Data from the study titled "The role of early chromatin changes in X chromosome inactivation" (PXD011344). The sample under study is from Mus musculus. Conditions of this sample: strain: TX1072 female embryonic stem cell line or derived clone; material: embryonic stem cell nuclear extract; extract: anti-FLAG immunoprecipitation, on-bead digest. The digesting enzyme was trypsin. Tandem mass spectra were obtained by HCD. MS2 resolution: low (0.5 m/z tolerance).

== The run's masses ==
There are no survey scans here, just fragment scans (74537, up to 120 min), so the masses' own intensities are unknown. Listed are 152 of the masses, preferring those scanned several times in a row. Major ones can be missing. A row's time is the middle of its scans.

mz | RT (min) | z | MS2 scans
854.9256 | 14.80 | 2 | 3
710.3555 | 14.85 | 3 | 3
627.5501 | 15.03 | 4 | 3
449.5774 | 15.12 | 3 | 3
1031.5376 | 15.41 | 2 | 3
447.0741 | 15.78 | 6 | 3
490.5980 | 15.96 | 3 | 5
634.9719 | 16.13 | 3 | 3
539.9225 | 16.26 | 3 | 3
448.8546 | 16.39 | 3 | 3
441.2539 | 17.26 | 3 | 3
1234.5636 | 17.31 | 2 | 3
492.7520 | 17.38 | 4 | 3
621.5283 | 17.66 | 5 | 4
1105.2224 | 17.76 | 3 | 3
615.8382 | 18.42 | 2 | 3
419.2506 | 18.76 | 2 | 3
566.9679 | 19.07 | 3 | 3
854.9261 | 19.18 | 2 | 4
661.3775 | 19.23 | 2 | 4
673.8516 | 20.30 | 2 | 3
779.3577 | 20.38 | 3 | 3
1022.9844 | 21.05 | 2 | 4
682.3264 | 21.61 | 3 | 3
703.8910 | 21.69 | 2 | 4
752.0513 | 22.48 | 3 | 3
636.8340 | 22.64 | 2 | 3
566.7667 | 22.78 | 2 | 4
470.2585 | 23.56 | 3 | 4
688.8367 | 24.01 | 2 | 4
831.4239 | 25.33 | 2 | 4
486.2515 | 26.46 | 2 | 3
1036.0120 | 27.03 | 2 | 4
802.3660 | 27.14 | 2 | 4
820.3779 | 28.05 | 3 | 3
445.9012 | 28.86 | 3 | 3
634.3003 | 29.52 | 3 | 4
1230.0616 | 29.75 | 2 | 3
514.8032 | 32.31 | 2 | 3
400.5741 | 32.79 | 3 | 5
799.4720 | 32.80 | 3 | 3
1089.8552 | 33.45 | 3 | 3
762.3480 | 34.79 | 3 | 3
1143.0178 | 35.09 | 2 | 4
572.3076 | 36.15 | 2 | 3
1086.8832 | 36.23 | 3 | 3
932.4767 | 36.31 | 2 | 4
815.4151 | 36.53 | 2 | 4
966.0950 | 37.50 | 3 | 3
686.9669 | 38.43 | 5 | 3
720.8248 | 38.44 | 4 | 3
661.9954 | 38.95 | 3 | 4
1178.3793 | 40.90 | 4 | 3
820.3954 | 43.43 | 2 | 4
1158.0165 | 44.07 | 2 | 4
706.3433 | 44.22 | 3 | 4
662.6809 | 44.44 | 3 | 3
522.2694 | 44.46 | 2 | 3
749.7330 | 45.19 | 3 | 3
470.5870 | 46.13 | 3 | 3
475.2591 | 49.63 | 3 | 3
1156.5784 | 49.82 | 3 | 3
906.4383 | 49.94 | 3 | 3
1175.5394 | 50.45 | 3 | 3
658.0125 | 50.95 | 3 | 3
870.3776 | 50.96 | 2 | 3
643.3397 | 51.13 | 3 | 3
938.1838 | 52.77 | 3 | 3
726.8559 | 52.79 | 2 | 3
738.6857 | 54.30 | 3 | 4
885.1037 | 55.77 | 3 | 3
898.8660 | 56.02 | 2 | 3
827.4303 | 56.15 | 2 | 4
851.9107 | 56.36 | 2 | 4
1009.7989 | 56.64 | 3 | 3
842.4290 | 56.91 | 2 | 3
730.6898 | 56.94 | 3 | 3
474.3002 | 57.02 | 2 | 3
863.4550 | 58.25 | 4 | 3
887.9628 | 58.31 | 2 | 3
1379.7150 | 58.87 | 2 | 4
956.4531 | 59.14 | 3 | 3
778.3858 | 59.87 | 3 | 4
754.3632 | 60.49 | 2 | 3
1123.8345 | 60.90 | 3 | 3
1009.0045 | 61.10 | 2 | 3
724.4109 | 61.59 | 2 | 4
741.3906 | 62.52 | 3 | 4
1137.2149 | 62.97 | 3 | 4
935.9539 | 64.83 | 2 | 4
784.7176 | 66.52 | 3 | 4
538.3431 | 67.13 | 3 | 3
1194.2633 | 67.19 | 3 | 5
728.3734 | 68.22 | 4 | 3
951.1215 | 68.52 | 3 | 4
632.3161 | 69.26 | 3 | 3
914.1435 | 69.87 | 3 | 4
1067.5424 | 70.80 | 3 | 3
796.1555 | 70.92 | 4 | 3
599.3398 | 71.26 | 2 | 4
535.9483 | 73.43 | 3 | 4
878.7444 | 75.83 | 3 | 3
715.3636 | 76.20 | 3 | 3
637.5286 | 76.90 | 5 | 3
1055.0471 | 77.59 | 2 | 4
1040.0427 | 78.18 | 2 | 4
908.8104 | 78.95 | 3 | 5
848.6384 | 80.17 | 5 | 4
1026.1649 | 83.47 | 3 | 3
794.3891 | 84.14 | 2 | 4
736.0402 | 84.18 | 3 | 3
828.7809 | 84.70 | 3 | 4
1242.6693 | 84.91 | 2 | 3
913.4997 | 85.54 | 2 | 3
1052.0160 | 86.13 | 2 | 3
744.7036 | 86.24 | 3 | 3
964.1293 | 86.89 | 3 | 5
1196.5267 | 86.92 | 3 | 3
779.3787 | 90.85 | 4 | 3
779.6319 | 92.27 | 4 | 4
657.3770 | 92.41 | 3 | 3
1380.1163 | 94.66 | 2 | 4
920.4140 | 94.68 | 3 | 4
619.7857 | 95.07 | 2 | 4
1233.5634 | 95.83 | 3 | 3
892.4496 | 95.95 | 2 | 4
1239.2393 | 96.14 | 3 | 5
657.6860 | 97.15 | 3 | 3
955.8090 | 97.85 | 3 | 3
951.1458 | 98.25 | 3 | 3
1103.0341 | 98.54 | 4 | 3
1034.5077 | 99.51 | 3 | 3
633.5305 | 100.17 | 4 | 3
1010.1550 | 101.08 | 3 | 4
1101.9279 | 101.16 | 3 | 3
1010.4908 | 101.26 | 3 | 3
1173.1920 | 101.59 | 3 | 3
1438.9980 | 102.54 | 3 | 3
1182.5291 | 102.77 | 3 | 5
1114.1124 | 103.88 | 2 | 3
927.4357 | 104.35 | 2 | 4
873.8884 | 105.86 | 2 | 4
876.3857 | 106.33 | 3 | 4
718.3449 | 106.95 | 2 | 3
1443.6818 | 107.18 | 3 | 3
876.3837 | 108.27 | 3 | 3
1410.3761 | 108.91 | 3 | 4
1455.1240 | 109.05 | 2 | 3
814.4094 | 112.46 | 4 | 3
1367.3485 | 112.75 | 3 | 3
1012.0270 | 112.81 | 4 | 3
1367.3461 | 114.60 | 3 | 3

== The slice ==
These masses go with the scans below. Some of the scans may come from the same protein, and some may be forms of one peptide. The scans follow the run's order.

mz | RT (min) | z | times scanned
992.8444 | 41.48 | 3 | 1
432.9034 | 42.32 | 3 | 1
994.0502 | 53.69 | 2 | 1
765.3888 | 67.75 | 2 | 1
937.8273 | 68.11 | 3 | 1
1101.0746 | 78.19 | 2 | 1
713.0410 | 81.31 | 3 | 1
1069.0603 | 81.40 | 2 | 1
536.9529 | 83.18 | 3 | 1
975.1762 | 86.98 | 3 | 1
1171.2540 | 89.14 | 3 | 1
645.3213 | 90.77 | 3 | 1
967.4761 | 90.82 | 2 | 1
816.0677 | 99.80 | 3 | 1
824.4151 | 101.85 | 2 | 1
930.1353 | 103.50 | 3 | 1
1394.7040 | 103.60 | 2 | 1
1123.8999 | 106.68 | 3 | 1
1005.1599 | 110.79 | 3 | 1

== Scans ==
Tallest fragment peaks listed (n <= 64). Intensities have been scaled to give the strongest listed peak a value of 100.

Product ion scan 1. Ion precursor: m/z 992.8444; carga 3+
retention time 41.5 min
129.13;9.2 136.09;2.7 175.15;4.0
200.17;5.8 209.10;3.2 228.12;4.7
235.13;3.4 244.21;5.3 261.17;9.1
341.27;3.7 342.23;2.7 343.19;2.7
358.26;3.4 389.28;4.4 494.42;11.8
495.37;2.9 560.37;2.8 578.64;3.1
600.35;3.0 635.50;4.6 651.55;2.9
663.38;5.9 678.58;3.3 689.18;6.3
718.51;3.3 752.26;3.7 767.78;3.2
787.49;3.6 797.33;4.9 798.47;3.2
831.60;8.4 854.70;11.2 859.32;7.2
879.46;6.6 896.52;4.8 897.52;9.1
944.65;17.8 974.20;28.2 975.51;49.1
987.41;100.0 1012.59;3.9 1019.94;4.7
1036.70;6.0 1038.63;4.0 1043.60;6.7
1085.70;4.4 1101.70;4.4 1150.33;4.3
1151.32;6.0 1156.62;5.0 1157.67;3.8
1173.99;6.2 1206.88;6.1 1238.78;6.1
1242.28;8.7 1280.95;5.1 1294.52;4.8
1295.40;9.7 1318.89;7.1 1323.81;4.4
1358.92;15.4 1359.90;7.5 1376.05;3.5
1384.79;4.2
What each peak is:
494.42  y4
718.51  y6 +SH
1043.60  y9 +TSH
1156.62  y10 +I
635.50  y11(2+) +I
1384.79  y12 +D
1150.33  y20(2+)
1206.88  y21(2+) +L
1318.89  y23(2+) +SH
228.12  b2 +NL
341.27  b3 +L
678.58  b6 +SHL
854.70  b15(2+)
1242.28  b22(2+)
1358.92  b24(2+) +PH
129.13  y1-18
200.17  a2
495.37  y4 13C
1157.67  y10 13C
Suggested sequence: NLLSHLQTGRDLEDDIITSHSHPHIK (0.99)
From: Midasin (Mdn1, A2ANY6)

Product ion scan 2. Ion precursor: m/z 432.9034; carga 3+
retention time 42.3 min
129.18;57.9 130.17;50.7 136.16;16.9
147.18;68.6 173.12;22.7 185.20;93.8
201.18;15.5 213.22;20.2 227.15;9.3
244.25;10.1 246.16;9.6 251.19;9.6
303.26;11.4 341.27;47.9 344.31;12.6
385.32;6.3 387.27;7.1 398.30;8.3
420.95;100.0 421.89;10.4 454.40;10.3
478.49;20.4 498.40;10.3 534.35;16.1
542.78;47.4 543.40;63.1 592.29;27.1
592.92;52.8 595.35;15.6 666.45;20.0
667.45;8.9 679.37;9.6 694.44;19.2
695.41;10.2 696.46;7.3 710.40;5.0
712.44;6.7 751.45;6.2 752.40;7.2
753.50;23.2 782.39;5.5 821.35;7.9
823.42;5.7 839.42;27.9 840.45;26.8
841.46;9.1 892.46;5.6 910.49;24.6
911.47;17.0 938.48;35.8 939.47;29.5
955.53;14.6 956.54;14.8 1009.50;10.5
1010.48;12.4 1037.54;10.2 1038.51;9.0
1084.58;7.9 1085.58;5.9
What each peak is:
147.18  y1 +K
246.16  y2 +V
303.26  y3 +G
420.95  y7(2+)
955.53  y8 +D
478.49  y8(2+)
1084.58  y9 +E
542.78  y9(2+)
592.29  y10(2+) +V
213.22  b2 +LV
129.18  y1-18
823.42  y7-17
185.20  a2
1085.58  y9 13C
Suggested sequence: LVEDFRSFGVK (0.99)
From: Midasin (Mdn1, A2ANY6)

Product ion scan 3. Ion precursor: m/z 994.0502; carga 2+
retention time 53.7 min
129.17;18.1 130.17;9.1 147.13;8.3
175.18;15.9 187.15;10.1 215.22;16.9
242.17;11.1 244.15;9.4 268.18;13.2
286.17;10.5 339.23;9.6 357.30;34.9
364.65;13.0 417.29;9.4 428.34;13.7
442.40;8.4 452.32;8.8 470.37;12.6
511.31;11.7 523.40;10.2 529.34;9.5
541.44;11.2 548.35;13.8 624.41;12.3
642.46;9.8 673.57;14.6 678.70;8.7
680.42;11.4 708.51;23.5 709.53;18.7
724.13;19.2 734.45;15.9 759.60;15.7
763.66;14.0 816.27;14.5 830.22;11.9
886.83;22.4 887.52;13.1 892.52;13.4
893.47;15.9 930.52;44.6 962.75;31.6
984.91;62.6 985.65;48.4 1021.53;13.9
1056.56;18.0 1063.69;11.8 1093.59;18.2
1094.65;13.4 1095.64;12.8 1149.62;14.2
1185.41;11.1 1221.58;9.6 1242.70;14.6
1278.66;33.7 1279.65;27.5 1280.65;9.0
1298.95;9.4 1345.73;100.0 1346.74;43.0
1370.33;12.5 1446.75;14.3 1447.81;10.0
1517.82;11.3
What each peak is:
175.18  y1 +R
417.29  y3 +IE
892.52  y8
1021.53  y9 +E
511.31  y9(2+)
1149.62  y10 +K
1345.73  y12 +PV
673.57  y12(2+)
1446.75  y13 +T
724.13  y13(2+)
1517.82  y14 +A
759.60  y14(2+)
816.27  y15(2+) +L
215.22  b2 +LT
357.30  b4 +AA
470.37  b5 +L
541.44  b6 +A
642.46  b7 +T
548.35  b11(2+)
268.18  b3-18
339.23  b4-18
452.32  b5-18
523.40  b6-18
624.41  b7-18
187.15  a2
442.40  a5
286.17  b3 or y2-18
984.91  precursor-18(2+)
1346.74  y12 13C
1447.81  y13 13C
Suggested sequence: LTAALATPVKEVSMGTIER (0.99)
From: Midasin (Mdn1, A2ANY6)

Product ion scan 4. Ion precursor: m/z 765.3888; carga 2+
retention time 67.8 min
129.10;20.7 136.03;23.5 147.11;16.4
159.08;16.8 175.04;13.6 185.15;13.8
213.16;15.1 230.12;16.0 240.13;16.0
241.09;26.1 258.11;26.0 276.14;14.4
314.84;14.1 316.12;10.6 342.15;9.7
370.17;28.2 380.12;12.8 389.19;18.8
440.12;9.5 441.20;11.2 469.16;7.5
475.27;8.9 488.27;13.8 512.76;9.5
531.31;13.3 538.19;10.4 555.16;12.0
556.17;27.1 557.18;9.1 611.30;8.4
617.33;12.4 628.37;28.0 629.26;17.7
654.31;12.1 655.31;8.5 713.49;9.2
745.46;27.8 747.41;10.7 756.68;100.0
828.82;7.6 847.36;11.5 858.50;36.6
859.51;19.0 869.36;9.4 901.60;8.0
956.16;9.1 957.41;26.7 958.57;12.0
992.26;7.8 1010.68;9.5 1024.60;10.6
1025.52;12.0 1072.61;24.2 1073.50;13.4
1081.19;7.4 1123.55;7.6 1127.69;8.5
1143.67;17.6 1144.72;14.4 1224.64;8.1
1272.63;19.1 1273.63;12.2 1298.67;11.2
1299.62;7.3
What each peak is:
147.11  y1 +K
276.14  y2 +E
389.19  y3 +L
488.27  y4 +V
617.33  y5 +E
745.46  y6 +Q
858.50  y7 +I
1072.61  y9 +DV
1143.67  y10 +A
1272.63  y11 +E
258.11  b2 +QE
129.10  y1-18
240.13  b2-18
241.09  b2-17
370.17  b3-17
440.12  b4-18
441.20  b4-17
555.16  b5-18
556.17  b5-17
654.31  b6-18
1025.52  b9-17
1123.55  b10-18
230.12  a2
756.68  precursor-18(2+)
557.18  b5-17 13C
859.51  y7 13C
1073.50  y9 13C
1144.72  y10 13C
1273.63  y11 13C
Suggested sequence: QEEADVIQEVLEK (0.99)
From: Midasin (Mdn1, A2ANY6)

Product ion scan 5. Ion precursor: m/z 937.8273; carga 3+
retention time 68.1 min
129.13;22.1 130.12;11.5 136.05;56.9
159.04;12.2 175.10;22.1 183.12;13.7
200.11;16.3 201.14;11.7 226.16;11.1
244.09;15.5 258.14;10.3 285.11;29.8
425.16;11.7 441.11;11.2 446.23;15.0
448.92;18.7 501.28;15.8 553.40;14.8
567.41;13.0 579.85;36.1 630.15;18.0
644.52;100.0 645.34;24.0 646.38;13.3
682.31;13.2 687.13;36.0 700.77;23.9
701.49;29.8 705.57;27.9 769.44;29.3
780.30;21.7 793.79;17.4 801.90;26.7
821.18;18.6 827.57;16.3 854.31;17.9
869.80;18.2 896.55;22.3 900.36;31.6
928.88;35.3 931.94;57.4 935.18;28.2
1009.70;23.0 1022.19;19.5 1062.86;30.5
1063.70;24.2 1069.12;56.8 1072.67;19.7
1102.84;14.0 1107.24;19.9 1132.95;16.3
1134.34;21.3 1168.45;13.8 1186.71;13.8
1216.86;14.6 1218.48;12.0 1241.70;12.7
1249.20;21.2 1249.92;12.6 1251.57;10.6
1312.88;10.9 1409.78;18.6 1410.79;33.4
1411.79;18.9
What each peak is:
175.10  y1 +R
553.40  y4 +LHK
1009.70  y8
1312.88  y11 +SSE
1409.78  y12 +P
705.57  y12(2+)
136.05  b2(2+) +NR
579.85  b9(2+)
644.52  b10(2+) +E
700.77  b11(2+) +L
1022.19  b17(2+)
1072.67  b18(2+) +T
827.57  b14-18(2+)
448.92  b7(2+) or y7(2+)
896.55  y7 or b7
Suggested sequence: NRFVELHFDELPSSELETILHKR isolated at M+2 (0.99)
From: Midasin (Mdn1, A2ANY6)

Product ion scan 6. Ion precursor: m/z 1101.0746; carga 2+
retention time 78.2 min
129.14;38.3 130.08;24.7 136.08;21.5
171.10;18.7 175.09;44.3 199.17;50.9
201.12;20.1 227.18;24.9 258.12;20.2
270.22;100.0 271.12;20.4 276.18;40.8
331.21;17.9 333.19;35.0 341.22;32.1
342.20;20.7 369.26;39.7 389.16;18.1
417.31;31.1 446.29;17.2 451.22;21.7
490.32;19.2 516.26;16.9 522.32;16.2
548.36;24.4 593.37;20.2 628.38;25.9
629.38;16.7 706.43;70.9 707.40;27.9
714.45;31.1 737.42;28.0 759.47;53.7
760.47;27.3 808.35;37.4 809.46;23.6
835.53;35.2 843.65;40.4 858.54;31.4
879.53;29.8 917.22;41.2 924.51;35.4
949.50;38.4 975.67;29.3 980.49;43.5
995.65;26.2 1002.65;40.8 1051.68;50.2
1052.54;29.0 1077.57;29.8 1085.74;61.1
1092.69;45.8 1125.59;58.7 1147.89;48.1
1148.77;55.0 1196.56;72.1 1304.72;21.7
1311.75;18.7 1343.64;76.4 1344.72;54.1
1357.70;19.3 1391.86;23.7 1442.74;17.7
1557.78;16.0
What each peak is:
175.09  y1 +R
276.18  y2 +T
333.19  y3 +G
446.29  y4 +I
706.43  y6 +PY
924.51  y8 +SM
1125.59  y10 +SN
1196.56  y11 +A
1343.64  y12 +F
1442.74  y13 +V
1557.78  y14 +D
843.65  y15(2+) +K
917.22  y16(2+) +F
1051.68  y19(2+) +VAV
199.17  b2 +VV
270.22  b3 +A
369.26  b4 +V
516.26  b5 +F
759.47  b7 +KD
858.54  b8 +V
258.12  y2-18
171.10  a2
136.08  Y immonium
707.40  y6 13C
760.47  b7 13C
1344.72  y12 13C
Suggested sequence: VVAVFKDVFASNSMPYIGTR (0.99)
From: Midasin (Mdn1, A2ANY6)

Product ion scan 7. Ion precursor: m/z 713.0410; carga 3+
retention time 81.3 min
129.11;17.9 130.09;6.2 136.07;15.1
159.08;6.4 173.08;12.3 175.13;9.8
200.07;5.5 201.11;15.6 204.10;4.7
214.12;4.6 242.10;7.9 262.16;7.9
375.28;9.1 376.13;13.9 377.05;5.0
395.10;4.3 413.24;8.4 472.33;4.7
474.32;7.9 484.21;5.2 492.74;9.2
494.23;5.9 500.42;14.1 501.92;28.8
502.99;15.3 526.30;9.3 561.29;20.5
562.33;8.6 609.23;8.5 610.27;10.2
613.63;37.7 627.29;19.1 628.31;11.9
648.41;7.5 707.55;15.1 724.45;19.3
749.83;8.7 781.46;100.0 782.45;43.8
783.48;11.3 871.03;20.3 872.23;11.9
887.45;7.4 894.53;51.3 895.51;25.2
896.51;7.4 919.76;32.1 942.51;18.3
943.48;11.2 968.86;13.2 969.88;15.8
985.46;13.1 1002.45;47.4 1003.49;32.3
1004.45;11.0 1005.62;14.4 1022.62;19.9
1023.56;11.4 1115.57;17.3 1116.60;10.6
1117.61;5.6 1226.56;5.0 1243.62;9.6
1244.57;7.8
What each peak is:
175.13  y1 +R
262.16  y2 +S
375.28  y3 +L
474.32  y4 +V
561.29  y5 +S
724.45  y6 +Y
781.46  y7 +G
894.53  y8 +I
1022.62  y9 +Q
413.24  b3 +QFH
526.30  b4 +I
627.29  b5 +T
887.45  b7 +PY
1002.45  b8 +D
501.92  b8(2+)
1115.57  b9 +I
1243.62  b10 +Q
610.27  b5-17
985.46  b8-17
1226.56  b10-17
707.55  y12(2+) or b12(2+)
136.07  Y immonium
562.33  y5 13C
782.45  y7 13C
895.51  y8 13C
1003.49  b8 13C
1023.56  y9 13C
1116.60  b9 13C
1244.57  b10 13C
Suggested sequence: QFHITPYDIQIGYSVLSR (0.99)
From: Midasin (Mdn1, A2ANY6)

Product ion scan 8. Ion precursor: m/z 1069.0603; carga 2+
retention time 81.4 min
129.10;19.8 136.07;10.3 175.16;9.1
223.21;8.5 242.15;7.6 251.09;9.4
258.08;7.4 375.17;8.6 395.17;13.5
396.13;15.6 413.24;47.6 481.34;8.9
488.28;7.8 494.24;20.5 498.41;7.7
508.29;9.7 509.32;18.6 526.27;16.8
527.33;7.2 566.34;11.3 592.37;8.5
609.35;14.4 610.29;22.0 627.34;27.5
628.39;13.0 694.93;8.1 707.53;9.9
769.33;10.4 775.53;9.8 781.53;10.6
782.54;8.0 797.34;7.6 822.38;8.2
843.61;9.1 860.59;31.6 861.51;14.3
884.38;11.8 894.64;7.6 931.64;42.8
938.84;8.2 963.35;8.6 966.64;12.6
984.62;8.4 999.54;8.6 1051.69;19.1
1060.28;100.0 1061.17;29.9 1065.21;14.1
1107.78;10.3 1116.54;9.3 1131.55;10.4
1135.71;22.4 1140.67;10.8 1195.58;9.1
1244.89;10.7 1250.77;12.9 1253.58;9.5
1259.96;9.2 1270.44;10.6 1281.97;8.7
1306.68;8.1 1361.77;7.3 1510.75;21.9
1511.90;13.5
Same neutral mass as scan 7, at another charge and at about the same time. Shared peaks include that scan's b3, b4, b5, y1, y3, y7 and y8.
What each peak is:
175.16  y1 +R
375.17  y3 +LS
781.53  y7
894.64  y8 +I
1135.71  y10 +IQ
1250.77  y11 +D
1510.75  y13 +PY
931.64  y16(2+) +HIT
413.24  b3 +QFH
526.27  b4 +I
627.34  b5 +T
797.34  y14-18(2+)
258.08  b2-18
395.17  b3-18
396.13  b3-17
508.29  b4-18
509.32  b4-17
609.35  b5-18
610.29  b5-17
984.62  b8-18
498.41  a4
1060.28  precursor-18(2+)
136.07  Y immonium
527.33  b4 13C
628.39  b5 13C
1511.90  y13 13C
Suggested sequence: QFHITPYDIQIGYSVLSR (0.99)
From: Midasin (Mdn1, A2ANY6)

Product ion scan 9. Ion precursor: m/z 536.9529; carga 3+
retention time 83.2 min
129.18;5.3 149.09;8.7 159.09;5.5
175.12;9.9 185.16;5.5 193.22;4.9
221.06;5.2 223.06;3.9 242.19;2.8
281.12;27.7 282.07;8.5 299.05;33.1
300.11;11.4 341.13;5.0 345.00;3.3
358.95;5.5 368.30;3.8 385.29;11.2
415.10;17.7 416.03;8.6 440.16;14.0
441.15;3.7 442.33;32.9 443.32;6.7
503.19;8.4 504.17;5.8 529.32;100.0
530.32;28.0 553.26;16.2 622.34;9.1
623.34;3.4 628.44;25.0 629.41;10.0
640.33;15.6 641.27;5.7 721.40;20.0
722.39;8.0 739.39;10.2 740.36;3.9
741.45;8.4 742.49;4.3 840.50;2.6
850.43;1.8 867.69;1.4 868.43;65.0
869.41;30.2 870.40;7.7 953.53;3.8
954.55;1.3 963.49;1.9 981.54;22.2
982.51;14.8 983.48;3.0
What each peak is:
175.12  y1 +R
385.29  y3 +PL
193.22  y3(2+)
442.33  y4 +G
529.32  y5 +S
628.44  y6 +V
741.45  y7 +L
440.16  b3 +(ac)-MEH
553.26  b4 +L
640.33  b5 +S
739.39  b6 +V
868.43  b7 +E
981.54  b8 +L
368.30  y3-17
622.34  b5-18
721.40  b6-18
850.43  b7-18
963.49  b8-18
441.15  b3 13C
443.32  y4 13C
530.32  y5 13C
623.34  b5-18 13C
629.41  y6 13C
641.27  b5 13C
722.39  b6-18 13C
740.36  b6 13C
742.49  y7 13C
869.41  b7 13C
982.51  b8 13C
Suggested sequence: (ac)-MEHLSVELVSGPLR (0.99)
From: Midasin (Mdn1, A2ANY6)

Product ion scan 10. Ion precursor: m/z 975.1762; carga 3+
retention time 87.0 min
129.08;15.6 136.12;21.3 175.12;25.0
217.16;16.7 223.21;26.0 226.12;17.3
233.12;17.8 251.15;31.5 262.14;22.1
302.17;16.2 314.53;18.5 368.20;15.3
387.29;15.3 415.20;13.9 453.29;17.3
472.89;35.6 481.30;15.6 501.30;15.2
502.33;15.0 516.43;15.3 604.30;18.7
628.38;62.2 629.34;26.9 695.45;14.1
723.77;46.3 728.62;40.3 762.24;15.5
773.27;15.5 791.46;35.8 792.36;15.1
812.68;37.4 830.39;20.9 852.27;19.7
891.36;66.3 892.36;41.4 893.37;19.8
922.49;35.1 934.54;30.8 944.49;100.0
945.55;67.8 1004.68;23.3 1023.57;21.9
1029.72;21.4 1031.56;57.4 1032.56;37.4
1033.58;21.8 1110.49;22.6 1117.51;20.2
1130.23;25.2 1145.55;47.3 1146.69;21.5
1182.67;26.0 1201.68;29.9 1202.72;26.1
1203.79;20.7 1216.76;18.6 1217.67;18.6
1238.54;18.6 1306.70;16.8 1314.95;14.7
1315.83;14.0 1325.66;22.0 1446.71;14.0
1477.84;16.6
What each peak is:
175.12  y1 +R
944.49  y8
472.89  y8(2+)
1031.56  y9 +S
516.43  y9(2+)
1477.84  y13
1446.71  b13
723.77  b13(2+)
1325.66  b24(2+)
1216.76  y22-18(2+)
604.30  b5-17
1117.51  b10-17
945.55  y8 13C
1032.56  y9 13C
Suggested sequence: QMTLM(ox)LLVSTLQAFIEGSSLGEFHVR (0.15) / QM(ox)TLMLLVSTLQAFIEGSSLGEFHVR (0.10) / something unlisted (0.75)
Same sequence; the site is what is uncertain.
From: Midasin (Mdn1, A2ANY6), if the peptide is right

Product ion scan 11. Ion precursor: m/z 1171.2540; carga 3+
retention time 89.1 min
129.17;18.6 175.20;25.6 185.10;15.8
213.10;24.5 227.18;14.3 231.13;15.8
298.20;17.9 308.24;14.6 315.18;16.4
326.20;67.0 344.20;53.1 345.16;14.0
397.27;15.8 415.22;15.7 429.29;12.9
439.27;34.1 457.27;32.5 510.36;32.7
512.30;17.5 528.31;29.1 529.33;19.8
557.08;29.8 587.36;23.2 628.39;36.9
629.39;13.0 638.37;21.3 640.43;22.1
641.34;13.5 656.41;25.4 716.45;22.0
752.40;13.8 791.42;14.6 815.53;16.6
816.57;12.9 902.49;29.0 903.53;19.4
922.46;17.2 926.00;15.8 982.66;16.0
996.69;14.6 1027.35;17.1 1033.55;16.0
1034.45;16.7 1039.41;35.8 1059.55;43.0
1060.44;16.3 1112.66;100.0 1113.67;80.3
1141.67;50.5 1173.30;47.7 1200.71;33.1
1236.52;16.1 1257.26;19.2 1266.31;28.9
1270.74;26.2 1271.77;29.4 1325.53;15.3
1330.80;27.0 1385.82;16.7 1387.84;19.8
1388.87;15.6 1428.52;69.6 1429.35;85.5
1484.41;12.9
What each peak is:
175.20  y1 +R
587.36  y5
716.45  y6 +E
815.53  y7 +V
902.49  y8 +S
1112.66  y10 +PL
557.08  y10(2+)
1270.74  y12 +AS
1385.82  y13 +D
1428.52  y26(2+)
231.13  b2 +ET
344.20  b3 +L
457.27  b4 +L
528.31  b5 +A
656.41  b6 +Q
512.30  y4-18
213.10  b2-18
326.20  b3-18
439.27  b4-18
510.36  b5-18
638.37  b6-18
429.29  a4
628.39  a6
903.53  y8 13C
1113.67  y10 13C
Suggested sequence: ETLLAQPVEWKPSGTEQCQDASPLSVEGELLR isolated at M+1 (0.50) / ETLLAQPVEWKPSGTEQ(deam)CQDASPLSVEGELLR (0.20) / ETLLAQPVEWKPSGTEQCQ(deam)DASPLSVEGELLR (0.15) / something unlisted (0.15)
From: Midasin (Mdn1, A2ANY6)

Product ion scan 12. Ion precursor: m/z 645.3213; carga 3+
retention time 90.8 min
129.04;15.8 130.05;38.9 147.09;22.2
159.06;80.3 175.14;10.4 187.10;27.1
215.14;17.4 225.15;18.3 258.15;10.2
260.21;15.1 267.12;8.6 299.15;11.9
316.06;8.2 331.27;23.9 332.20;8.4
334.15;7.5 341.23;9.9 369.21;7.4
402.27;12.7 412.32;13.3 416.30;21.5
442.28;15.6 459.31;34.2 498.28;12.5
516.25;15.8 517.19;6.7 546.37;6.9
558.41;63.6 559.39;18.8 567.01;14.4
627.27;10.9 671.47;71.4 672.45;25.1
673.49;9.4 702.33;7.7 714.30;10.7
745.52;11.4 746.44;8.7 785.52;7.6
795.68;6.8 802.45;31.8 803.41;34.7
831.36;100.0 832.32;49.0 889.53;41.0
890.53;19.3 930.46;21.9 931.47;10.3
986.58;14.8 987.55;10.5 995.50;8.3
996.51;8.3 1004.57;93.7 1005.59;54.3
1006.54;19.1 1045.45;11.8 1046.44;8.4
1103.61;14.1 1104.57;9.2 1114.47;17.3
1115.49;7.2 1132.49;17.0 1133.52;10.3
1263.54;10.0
What each peak is:
147.09  y1 +K
260.21  y2 +L
331.27  y3 +A
459.31  y4 +Q
558.41  y5 +V
671.47  y6 +L
889.53  y8 +SM
1004.57  y9 +D
1103.61  y10 +V
225.15  b2 +SH
369.21  b4 +GS
516.25  b5 +F
831.36  b7 +EW
416.30  b7(2+)
930.46  b8 +V
1045.45  b9 +D
1132.49  b10 +S
567.01  b10(2+)
1263.54  b11 +M
129.04  y1-18
442.28  y4-17
785.52  y7-17
986.58  y9-18
498.28  b5-18
627.27  b6-18
1114.47  b10-18
341.23  a4
803.41  a7
802.45  y7 or b14(2+)
159.06  W immonium
517.19  b5 13C
559.39  y5 13C
672.45  y6 13C
832.32  b7 13C
890.53  y8 13C
931.47  b8 13C
987.55  y9-18 13C
1005.59  y9 13C
1046.44  b9 13C
1104.57  y10 13C
1115.49  b10-18 13C
1133.52  b10 13C
Suggested sequence: SHGSFEWVDSMLVQALK (0.99)
From: Midasin (Mdn1, A2ANY6)

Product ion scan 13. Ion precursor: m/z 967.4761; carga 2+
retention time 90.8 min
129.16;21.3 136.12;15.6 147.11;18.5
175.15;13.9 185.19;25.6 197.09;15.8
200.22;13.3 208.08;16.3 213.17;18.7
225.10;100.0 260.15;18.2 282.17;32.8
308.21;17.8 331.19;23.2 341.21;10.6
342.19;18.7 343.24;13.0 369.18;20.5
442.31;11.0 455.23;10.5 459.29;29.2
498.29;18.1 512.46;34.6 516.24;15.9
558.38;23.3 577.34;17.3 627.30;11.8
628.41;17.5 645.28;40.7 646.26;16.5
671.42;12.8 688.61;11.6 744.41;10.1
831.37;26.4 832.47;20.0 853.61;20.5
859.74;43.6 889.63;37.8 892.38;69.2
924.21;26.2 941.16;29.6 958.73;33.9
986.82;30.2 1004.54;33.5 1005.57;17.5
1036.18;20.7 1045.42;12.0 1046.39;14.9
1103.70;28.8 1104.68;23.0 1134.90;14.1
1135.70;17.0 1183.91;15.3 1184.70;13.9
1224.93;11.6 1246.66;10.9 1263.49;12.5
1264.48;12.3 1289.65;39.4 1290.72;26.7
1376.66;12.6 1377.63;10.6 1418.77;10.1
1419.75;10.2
The same neutral mass as scan 12, at another charge and at about the same time. The peaks in common include scan 12's y2, y3, y4, y5, y6, y8, y9 and y10.
What each peak is:
147.11  y1 +K
260.15  y2 +L
331.19  y3 +A
459.29  y4 +Q
558.38  y5 +V
671.42  y6 +L
889.63  y8 +SM
1004.54  y9 +D
1103.70  y10 +V
1289.65  y11 +W
1418.77  y12 +E
924.21  y16(2+)
225.10  b2 +SH
282.17  b3 +G
369.18  b4 +S
516.24  b5 +F
645.28  b6 +E
831.37  b7 +W
1045.42  b9 +VD
1263.49  b11 +SM
1376.66  b12 +L
129.16  y1-18
442.31  y4-17
498.29  b5-18
627.30  b6-18
197.09  a2
341.21  a4
958.73  precursor-18(2+)
646.26  b6 13C
1005.57  y9 13C
1104.68  y10 13C
1264.48  b11 13C
1290.72  y11 13C
1377.63  b12 13C
1419.75  y12 13C
Suggested sequence: SHGSFEWVDSMLVQALK (0.99)
From: Midasin (Mdn1, A2ANY6)

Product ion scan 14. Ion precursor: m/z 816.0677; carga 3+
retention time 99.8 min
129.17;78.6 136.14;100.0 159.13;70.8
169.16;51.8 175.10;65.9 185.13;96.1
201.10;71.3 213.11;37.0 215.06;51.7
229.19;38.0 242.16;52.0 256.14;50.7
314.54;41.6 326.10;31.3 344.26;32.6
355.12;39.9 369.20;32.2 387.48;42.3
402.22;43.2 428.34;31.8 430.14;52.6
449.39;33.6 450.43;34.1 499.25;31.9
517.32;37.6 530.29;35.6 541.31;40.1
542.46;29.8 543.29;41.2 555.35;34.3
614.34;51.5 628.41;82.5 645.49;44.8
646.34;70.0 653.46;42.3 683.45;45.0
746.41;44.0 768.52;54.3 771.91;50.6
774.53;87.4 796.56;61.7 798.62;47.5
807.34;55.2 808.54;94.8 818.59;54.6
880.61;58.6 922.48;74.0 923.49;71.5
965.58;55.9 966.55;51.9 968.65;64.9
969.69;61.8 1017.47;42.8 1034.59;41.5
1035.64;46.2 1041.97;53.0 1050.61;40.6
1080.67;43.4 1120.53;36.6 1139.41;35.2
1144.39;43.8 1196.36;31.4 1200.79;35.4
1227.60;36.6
What each peak is:
175.10  y1 +R
402.22  y3 +IN
517.32  y4 +D
646.34  y5 +E
774.53  y6 +Q
1017.47  y8 +GW
1120.53  y9 +C
185.13  b2 +AL
256.14  b3 +A
369.20  b4 +I
555.35  b6 +GE
683.45  b7 +Q
796.56  b8 +L
159.13  W immonium
Suggested sequence: ALAIGEQLPVFGECGWQEDINR isolated at M+1 (0.99)
From: Midasin (Mdn1, A2ANY6)

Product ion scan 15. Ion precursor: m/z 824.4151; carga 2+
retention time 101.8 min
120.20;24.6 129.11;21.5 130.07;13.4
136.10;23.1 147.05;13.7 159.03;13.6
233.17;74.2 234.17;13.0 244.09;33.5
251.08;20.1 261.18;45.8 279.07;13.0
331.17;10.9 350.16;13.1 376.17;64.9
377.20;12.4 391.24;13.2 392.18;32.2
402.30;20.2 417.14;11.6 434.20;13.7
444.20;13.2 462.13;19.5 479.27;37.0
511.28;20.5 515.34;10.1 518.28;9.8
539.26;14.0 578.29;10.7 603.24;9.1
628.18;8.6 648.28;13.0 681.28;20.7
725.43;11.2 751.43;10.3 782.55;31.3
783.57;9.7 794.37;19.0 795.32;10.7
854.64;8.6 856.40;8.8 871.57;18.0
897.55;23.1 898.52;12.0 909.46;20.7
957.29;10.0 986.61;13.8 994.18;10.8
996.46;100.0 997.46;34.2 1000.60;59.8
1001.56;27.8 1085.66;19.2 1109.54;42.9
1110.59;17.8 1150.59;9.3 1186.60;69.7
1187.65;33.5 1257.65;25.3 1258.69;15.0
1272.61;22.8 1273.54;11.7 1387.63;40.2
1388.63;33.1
What each peak is:
147.05  y1 +K
331.17  y3 +AL
402.30  y4 +A
515.34  y5 +L
725.43  y7 +PL
782.55  y8 +G
392.18  y8(2+)
897.55  y9 +D
1000.60  y10 +C
1186.60  y11 +W
1257.65  y12 +A
244.09  b3 +GGE
391.24  b4 +F
462.13  b5 +A
648.28  b6 +W
751.43  b7 +C
129.11  y1-18
444.20  b5-18
434.20  a5
120.20  F immonium
159.03  W immonium
783.57  y8 13C
898.52  y9 13C
1001.56  y10 13C
1187.65  y11 13C
1258.69  y12 13C
Suggested sequence: GGEFAWCDGPLLAALK (0.99)
From: Midasin (Mdn1, A2ANY6)

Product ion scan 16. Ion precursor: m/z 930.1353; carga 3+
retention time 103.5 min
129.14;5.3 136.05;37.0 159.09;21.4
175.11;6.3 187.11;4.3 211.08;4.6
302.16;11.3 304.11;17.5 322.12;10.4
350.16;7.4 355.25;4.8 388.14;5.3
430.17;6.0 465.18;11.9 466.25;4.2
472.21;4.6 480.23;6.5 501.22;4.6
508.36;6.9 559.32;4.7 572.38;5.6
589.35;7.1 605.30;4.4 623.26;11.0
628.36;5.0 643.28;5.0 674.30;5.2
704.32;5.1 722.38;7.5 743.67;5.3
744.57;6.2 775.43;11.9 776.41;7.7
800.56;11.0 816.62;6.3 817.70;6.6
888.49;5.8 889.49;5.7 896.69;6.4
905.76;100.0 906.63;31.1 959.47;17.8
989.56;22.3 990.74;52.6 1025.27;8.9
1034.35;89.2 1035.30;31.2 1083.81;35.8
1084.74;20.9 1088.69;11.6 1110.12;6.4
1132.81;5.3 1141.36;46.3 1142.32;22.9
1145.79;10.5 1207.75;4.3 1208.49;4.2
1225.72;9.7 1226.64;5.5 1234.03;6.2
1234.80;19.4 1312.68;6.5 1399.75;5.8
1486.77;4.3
What each peak is:
175.11  y1 +R
304.11  y2 +E
589.35  y4 +WV
775.43  y6 +GE
388.14  y6(2+)
888.49  y7 +L
989.56  y8 +T
1088.69  y9 +V
1225.72  y10 +H
1312.68  y11 +S
1399.75  y12 +S
1486.77  y13 +S
800.56  y14(2+) +L
905.76  y16(2+) +PL
990.74  y18(2+) +GL
1034.35  y19(2+) +S
1083.81  y20(2+) +V
1141.36  y21(2+) +D
322.12  b3 +ASY
508.36  b4 +W
623.26  b5 +D
722.38  b6 +V
572.38  y4-17
1207.75  y10-18
896.69  y16-18(2+)
1025.27  y19-18(2+)
605.30  b5-18
704.32  b6-18
480.23  a4
136.05  Y immonium
776.41  y6 13C
1226.64  y10 13C
Suggested sequence: ASYWDVSGLPLLSSSHVTLGEWVER (0.99)
From: Midasin (Mdn1, A2ANY6)

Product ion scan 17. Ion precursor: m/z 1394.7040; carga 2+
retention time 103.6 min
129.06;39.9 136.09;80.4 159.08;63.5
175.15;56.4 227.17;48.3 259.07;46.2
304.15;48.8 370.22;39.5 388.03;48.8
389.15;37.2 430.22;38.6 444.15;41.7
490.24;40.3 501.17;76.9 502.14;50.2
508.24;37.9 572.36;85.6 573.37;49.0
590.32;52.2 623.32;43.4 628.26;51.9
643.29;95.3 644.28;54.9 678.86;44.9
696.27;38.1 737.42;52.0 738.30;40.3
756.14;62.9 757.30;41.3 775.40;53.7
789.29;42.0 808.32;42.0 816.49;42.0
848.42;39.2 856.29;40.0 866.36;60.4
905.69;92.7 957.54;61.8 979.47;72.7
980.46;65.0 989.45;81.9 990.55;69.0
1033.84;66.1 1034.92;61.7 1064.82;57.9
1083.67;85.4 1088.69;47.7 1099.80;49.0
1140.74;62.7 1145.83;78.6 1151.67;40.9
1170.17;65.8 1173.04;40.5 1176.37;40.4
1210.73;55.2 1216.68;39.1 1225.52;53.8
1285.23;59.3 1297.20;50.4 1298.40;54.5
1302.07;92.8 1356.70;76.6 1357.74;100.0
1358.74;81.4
Same neutral mass as scan 16, at another charge and at about the same time. The peaks in common include scan 16's y1, y2, y6, y8, y9, y10, y16(2+) and y20(2+).
What each peak is:
175.15  y1 +R
304.15  y2 +E
775.40  y6
989.45  y8 +TL
1088.69  y9 +V
1225.52  y10 +H
905.69  y16(2+)
1083.67  y20(2+)
508.24  b4
623.32  b5 +D
866.36  b8 +VSG
979.47  b9 +L
490.24  b4-18
136.09  Y immonium
Suggested sequence: ASYWDVSGLPLLSSSHVTLGEWVER (0.99)
From: Midasin (Mdn1, A2ANY6)

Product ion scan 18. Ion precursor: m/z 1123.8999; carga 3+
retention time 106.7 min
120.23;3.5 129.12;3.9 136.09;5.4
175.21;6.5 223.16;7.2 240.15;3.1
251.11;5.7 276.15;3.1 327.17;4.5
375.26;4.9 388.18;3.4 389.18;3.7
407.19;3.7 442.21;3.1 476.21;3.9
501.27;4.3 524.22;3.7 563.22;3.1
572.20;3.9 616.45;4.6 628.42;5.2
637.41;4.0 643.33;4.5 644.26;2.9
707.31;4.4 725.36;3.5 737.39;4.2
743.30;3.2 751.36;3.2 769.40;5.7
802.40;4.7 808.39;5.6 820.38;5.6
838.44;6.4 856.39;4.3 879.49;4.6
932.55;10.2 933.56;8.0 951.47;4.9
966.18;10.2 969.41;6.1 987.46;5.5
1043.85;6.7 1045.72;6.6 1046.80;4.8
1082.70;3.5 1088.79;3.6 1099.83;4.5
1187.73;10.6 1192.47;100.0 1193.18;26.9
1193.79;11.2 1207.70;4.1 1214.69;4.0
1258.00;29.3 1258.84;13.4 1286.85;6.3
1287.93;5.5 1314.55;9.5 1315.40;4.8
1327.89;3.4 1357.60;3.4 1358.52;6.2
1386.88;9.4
What each peak is:
175.21  y1 +R
375.26  y3 +SI
616.45  y5 +LK
932.55  y8 +SND
1045.72  y9 +I
1187.73  y11 +AA
1286.85  y12 +V
1043.85  y19(2+)
1192.47  y22(2+) +PSL
1258.00  y23(2+) +M
1314.55  y24(2+) +L
251.11  b2 +SY
743.30  b8
856.39  b9 +L
987.46  b10 +M
407.19  b4-18
725.36  b8-18
838.44  b9-18
223.16  a2
136.09  Y immonium
1046.80  y9 13C
1287.93  y12 13C
Suggested sequence: SYSSSSGSLMPSLENLDLSQVAAISNDLKSIR (0.99)
From: Neurofilament light polypeptide (Nefl, P08551)

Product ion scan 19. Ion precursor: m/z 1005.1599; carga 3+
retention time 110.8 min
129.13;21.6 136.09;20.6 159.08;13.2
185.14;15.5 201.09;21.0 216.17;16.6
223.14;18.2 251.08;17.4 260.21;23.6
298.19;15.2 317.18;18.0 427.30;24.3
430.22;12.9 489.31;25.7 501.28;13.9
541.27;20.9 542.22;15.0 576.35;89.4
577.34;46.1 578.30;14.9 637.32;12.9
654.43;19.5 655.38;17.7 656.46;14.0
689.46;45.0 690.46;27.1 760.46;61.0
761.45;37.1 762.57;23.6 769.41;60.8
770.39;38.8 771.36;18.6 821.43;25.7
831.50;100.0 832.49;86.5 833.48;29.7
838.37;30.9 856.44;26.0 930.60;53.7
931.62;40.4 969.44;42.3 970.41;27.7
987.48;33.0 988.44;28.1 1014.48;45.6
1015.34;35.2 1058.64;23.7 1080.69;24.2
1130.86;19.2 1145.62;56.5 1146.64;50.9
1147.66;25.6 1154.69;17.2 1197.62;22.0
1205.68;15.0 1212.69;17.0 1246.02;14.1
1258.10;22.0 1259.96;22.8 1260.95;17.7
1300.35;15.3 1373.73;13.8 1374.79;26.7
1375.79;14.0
Against scan 18, the neutral mass is about 356.22 Da lighter. The peaks in common include scan 18's b2, b9 and b10. Moved by the same mass: scan 18's y5 to 260.21 (y2 here), y8 to 576.35 (y5 here), y9 to 689.46 (y6 here), y11 to 831.50 (y8 here), y12 to 930.60 (y9 here).
What each peak is:
260.21  y2 +LK
489.31  y4 +ND
576.35  y5 +S
689.46  y6 +I
760.46  y7 +A
831.50  y8 +A
930.60  y9 +V
1058.64  y10 +Q
1145.62  y11 +S
1373.73  y13 +DL
1014.48  y19(2+)
251.08  b2 +SY
856.44  b9
987.48  b10 +M
129.13  y1-18
838.37  b9-18
223.14  a2
969.44  b10-18 or b19-18(2+)
136.09  Y immonium
761.45  y7 13C
931.62  y9 13C
1146.64  y11 13C
Suggested sequence: SYSSSSGSLMPSLENLDLSQVAAISNDLK (0.99)
From: Neurofilament light polypeptide (Nefl, P08551)

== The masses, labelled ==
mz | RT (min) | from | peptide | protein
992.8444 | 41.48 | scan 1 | NLLSHLQTGRDLEDDIITSHSHPHIK | Mdn1
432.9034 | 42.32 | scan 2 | LVEDFRSFGVK | Mdn1
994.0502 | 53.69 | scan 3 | LTAALATPVKEVSMGTIER | Mdn1
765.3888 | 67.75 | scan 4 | QEEADVIQEVLEK | Mdn1
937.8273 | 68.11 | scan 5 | NRFVELHFDELPSSELETILHKR isolated at M+2 | Mdn1
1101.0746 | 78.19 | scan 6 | VVAVFKDVFASNSMPYIGTR | Mdn1
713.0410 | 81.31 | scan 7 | QFHITPYDIQIGYSVLSR | Mdn1
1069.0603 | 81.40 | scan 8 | QFHITPYDIQIGYSVLSR | Mdn1
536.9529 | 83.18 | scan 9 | (ac)-MEHLSVELVSGPLR | Mdn1
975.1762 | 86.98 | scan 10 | QMTLM(ox)LLVSTLQAFIEGSSLGEFHVR (only a guess) | Mdn1, if the peptide is right
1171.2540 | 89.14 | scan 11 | ETLLAQPVEWKPSGTEQCQDASPLSVEGELLR isolated at M+1 (modification uncertain) | Mdn1
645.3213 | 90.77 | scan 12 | SHGSFEWVDSMLVQALK | Mdn1
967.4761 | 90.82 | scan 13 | SHGSFEWVDSMLVQALK | Mdn1
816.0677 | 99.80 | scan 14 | ALAIGEQLPVFGECGWQEDINR isolated at M+1 | Mdn1
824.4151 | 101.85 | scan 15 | GGEFAWCDGPLLAALK | Mdn1
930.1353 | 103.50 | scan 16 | ASYWDVSGLPLLSSSHVTLGEWVER | Mdn1
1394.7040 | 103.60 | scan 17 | ASYWDVSGLPLLSSSHVTLGEWVER | Mdn1
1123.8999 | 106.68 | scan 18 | SYSSSSGSLMPSLENLDLSQVAAISNDLKSIR | Nefl
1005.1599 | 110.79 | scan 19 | SYSSSSGSLMPSLENLDLSQVAAISNDLK | Nefl

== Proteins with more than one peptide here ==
- Scans 1, 2, 3, 4, 5, 6, 7, 8, 9, 11, 12, 13, 14, 15, 16 and 17: 13 peptides of Midasin (Mdn1, A2ANY6). These scans cover residues 1-14, 1209-1231, 1309-1321, 1795-1810, 1985-2022, 2194-2204, 2213-2229, 2821-2842, 3072-3096, 3261-3286, 4015-4046 and 4197-4215 of its 5589 residues. Scan 10 may belong here too.
- Scans 18 and 19: 2 peptides of Neurofilament light polypeptide (Nefl, P08551). These scans cover residues 56-87 of its 543 residues.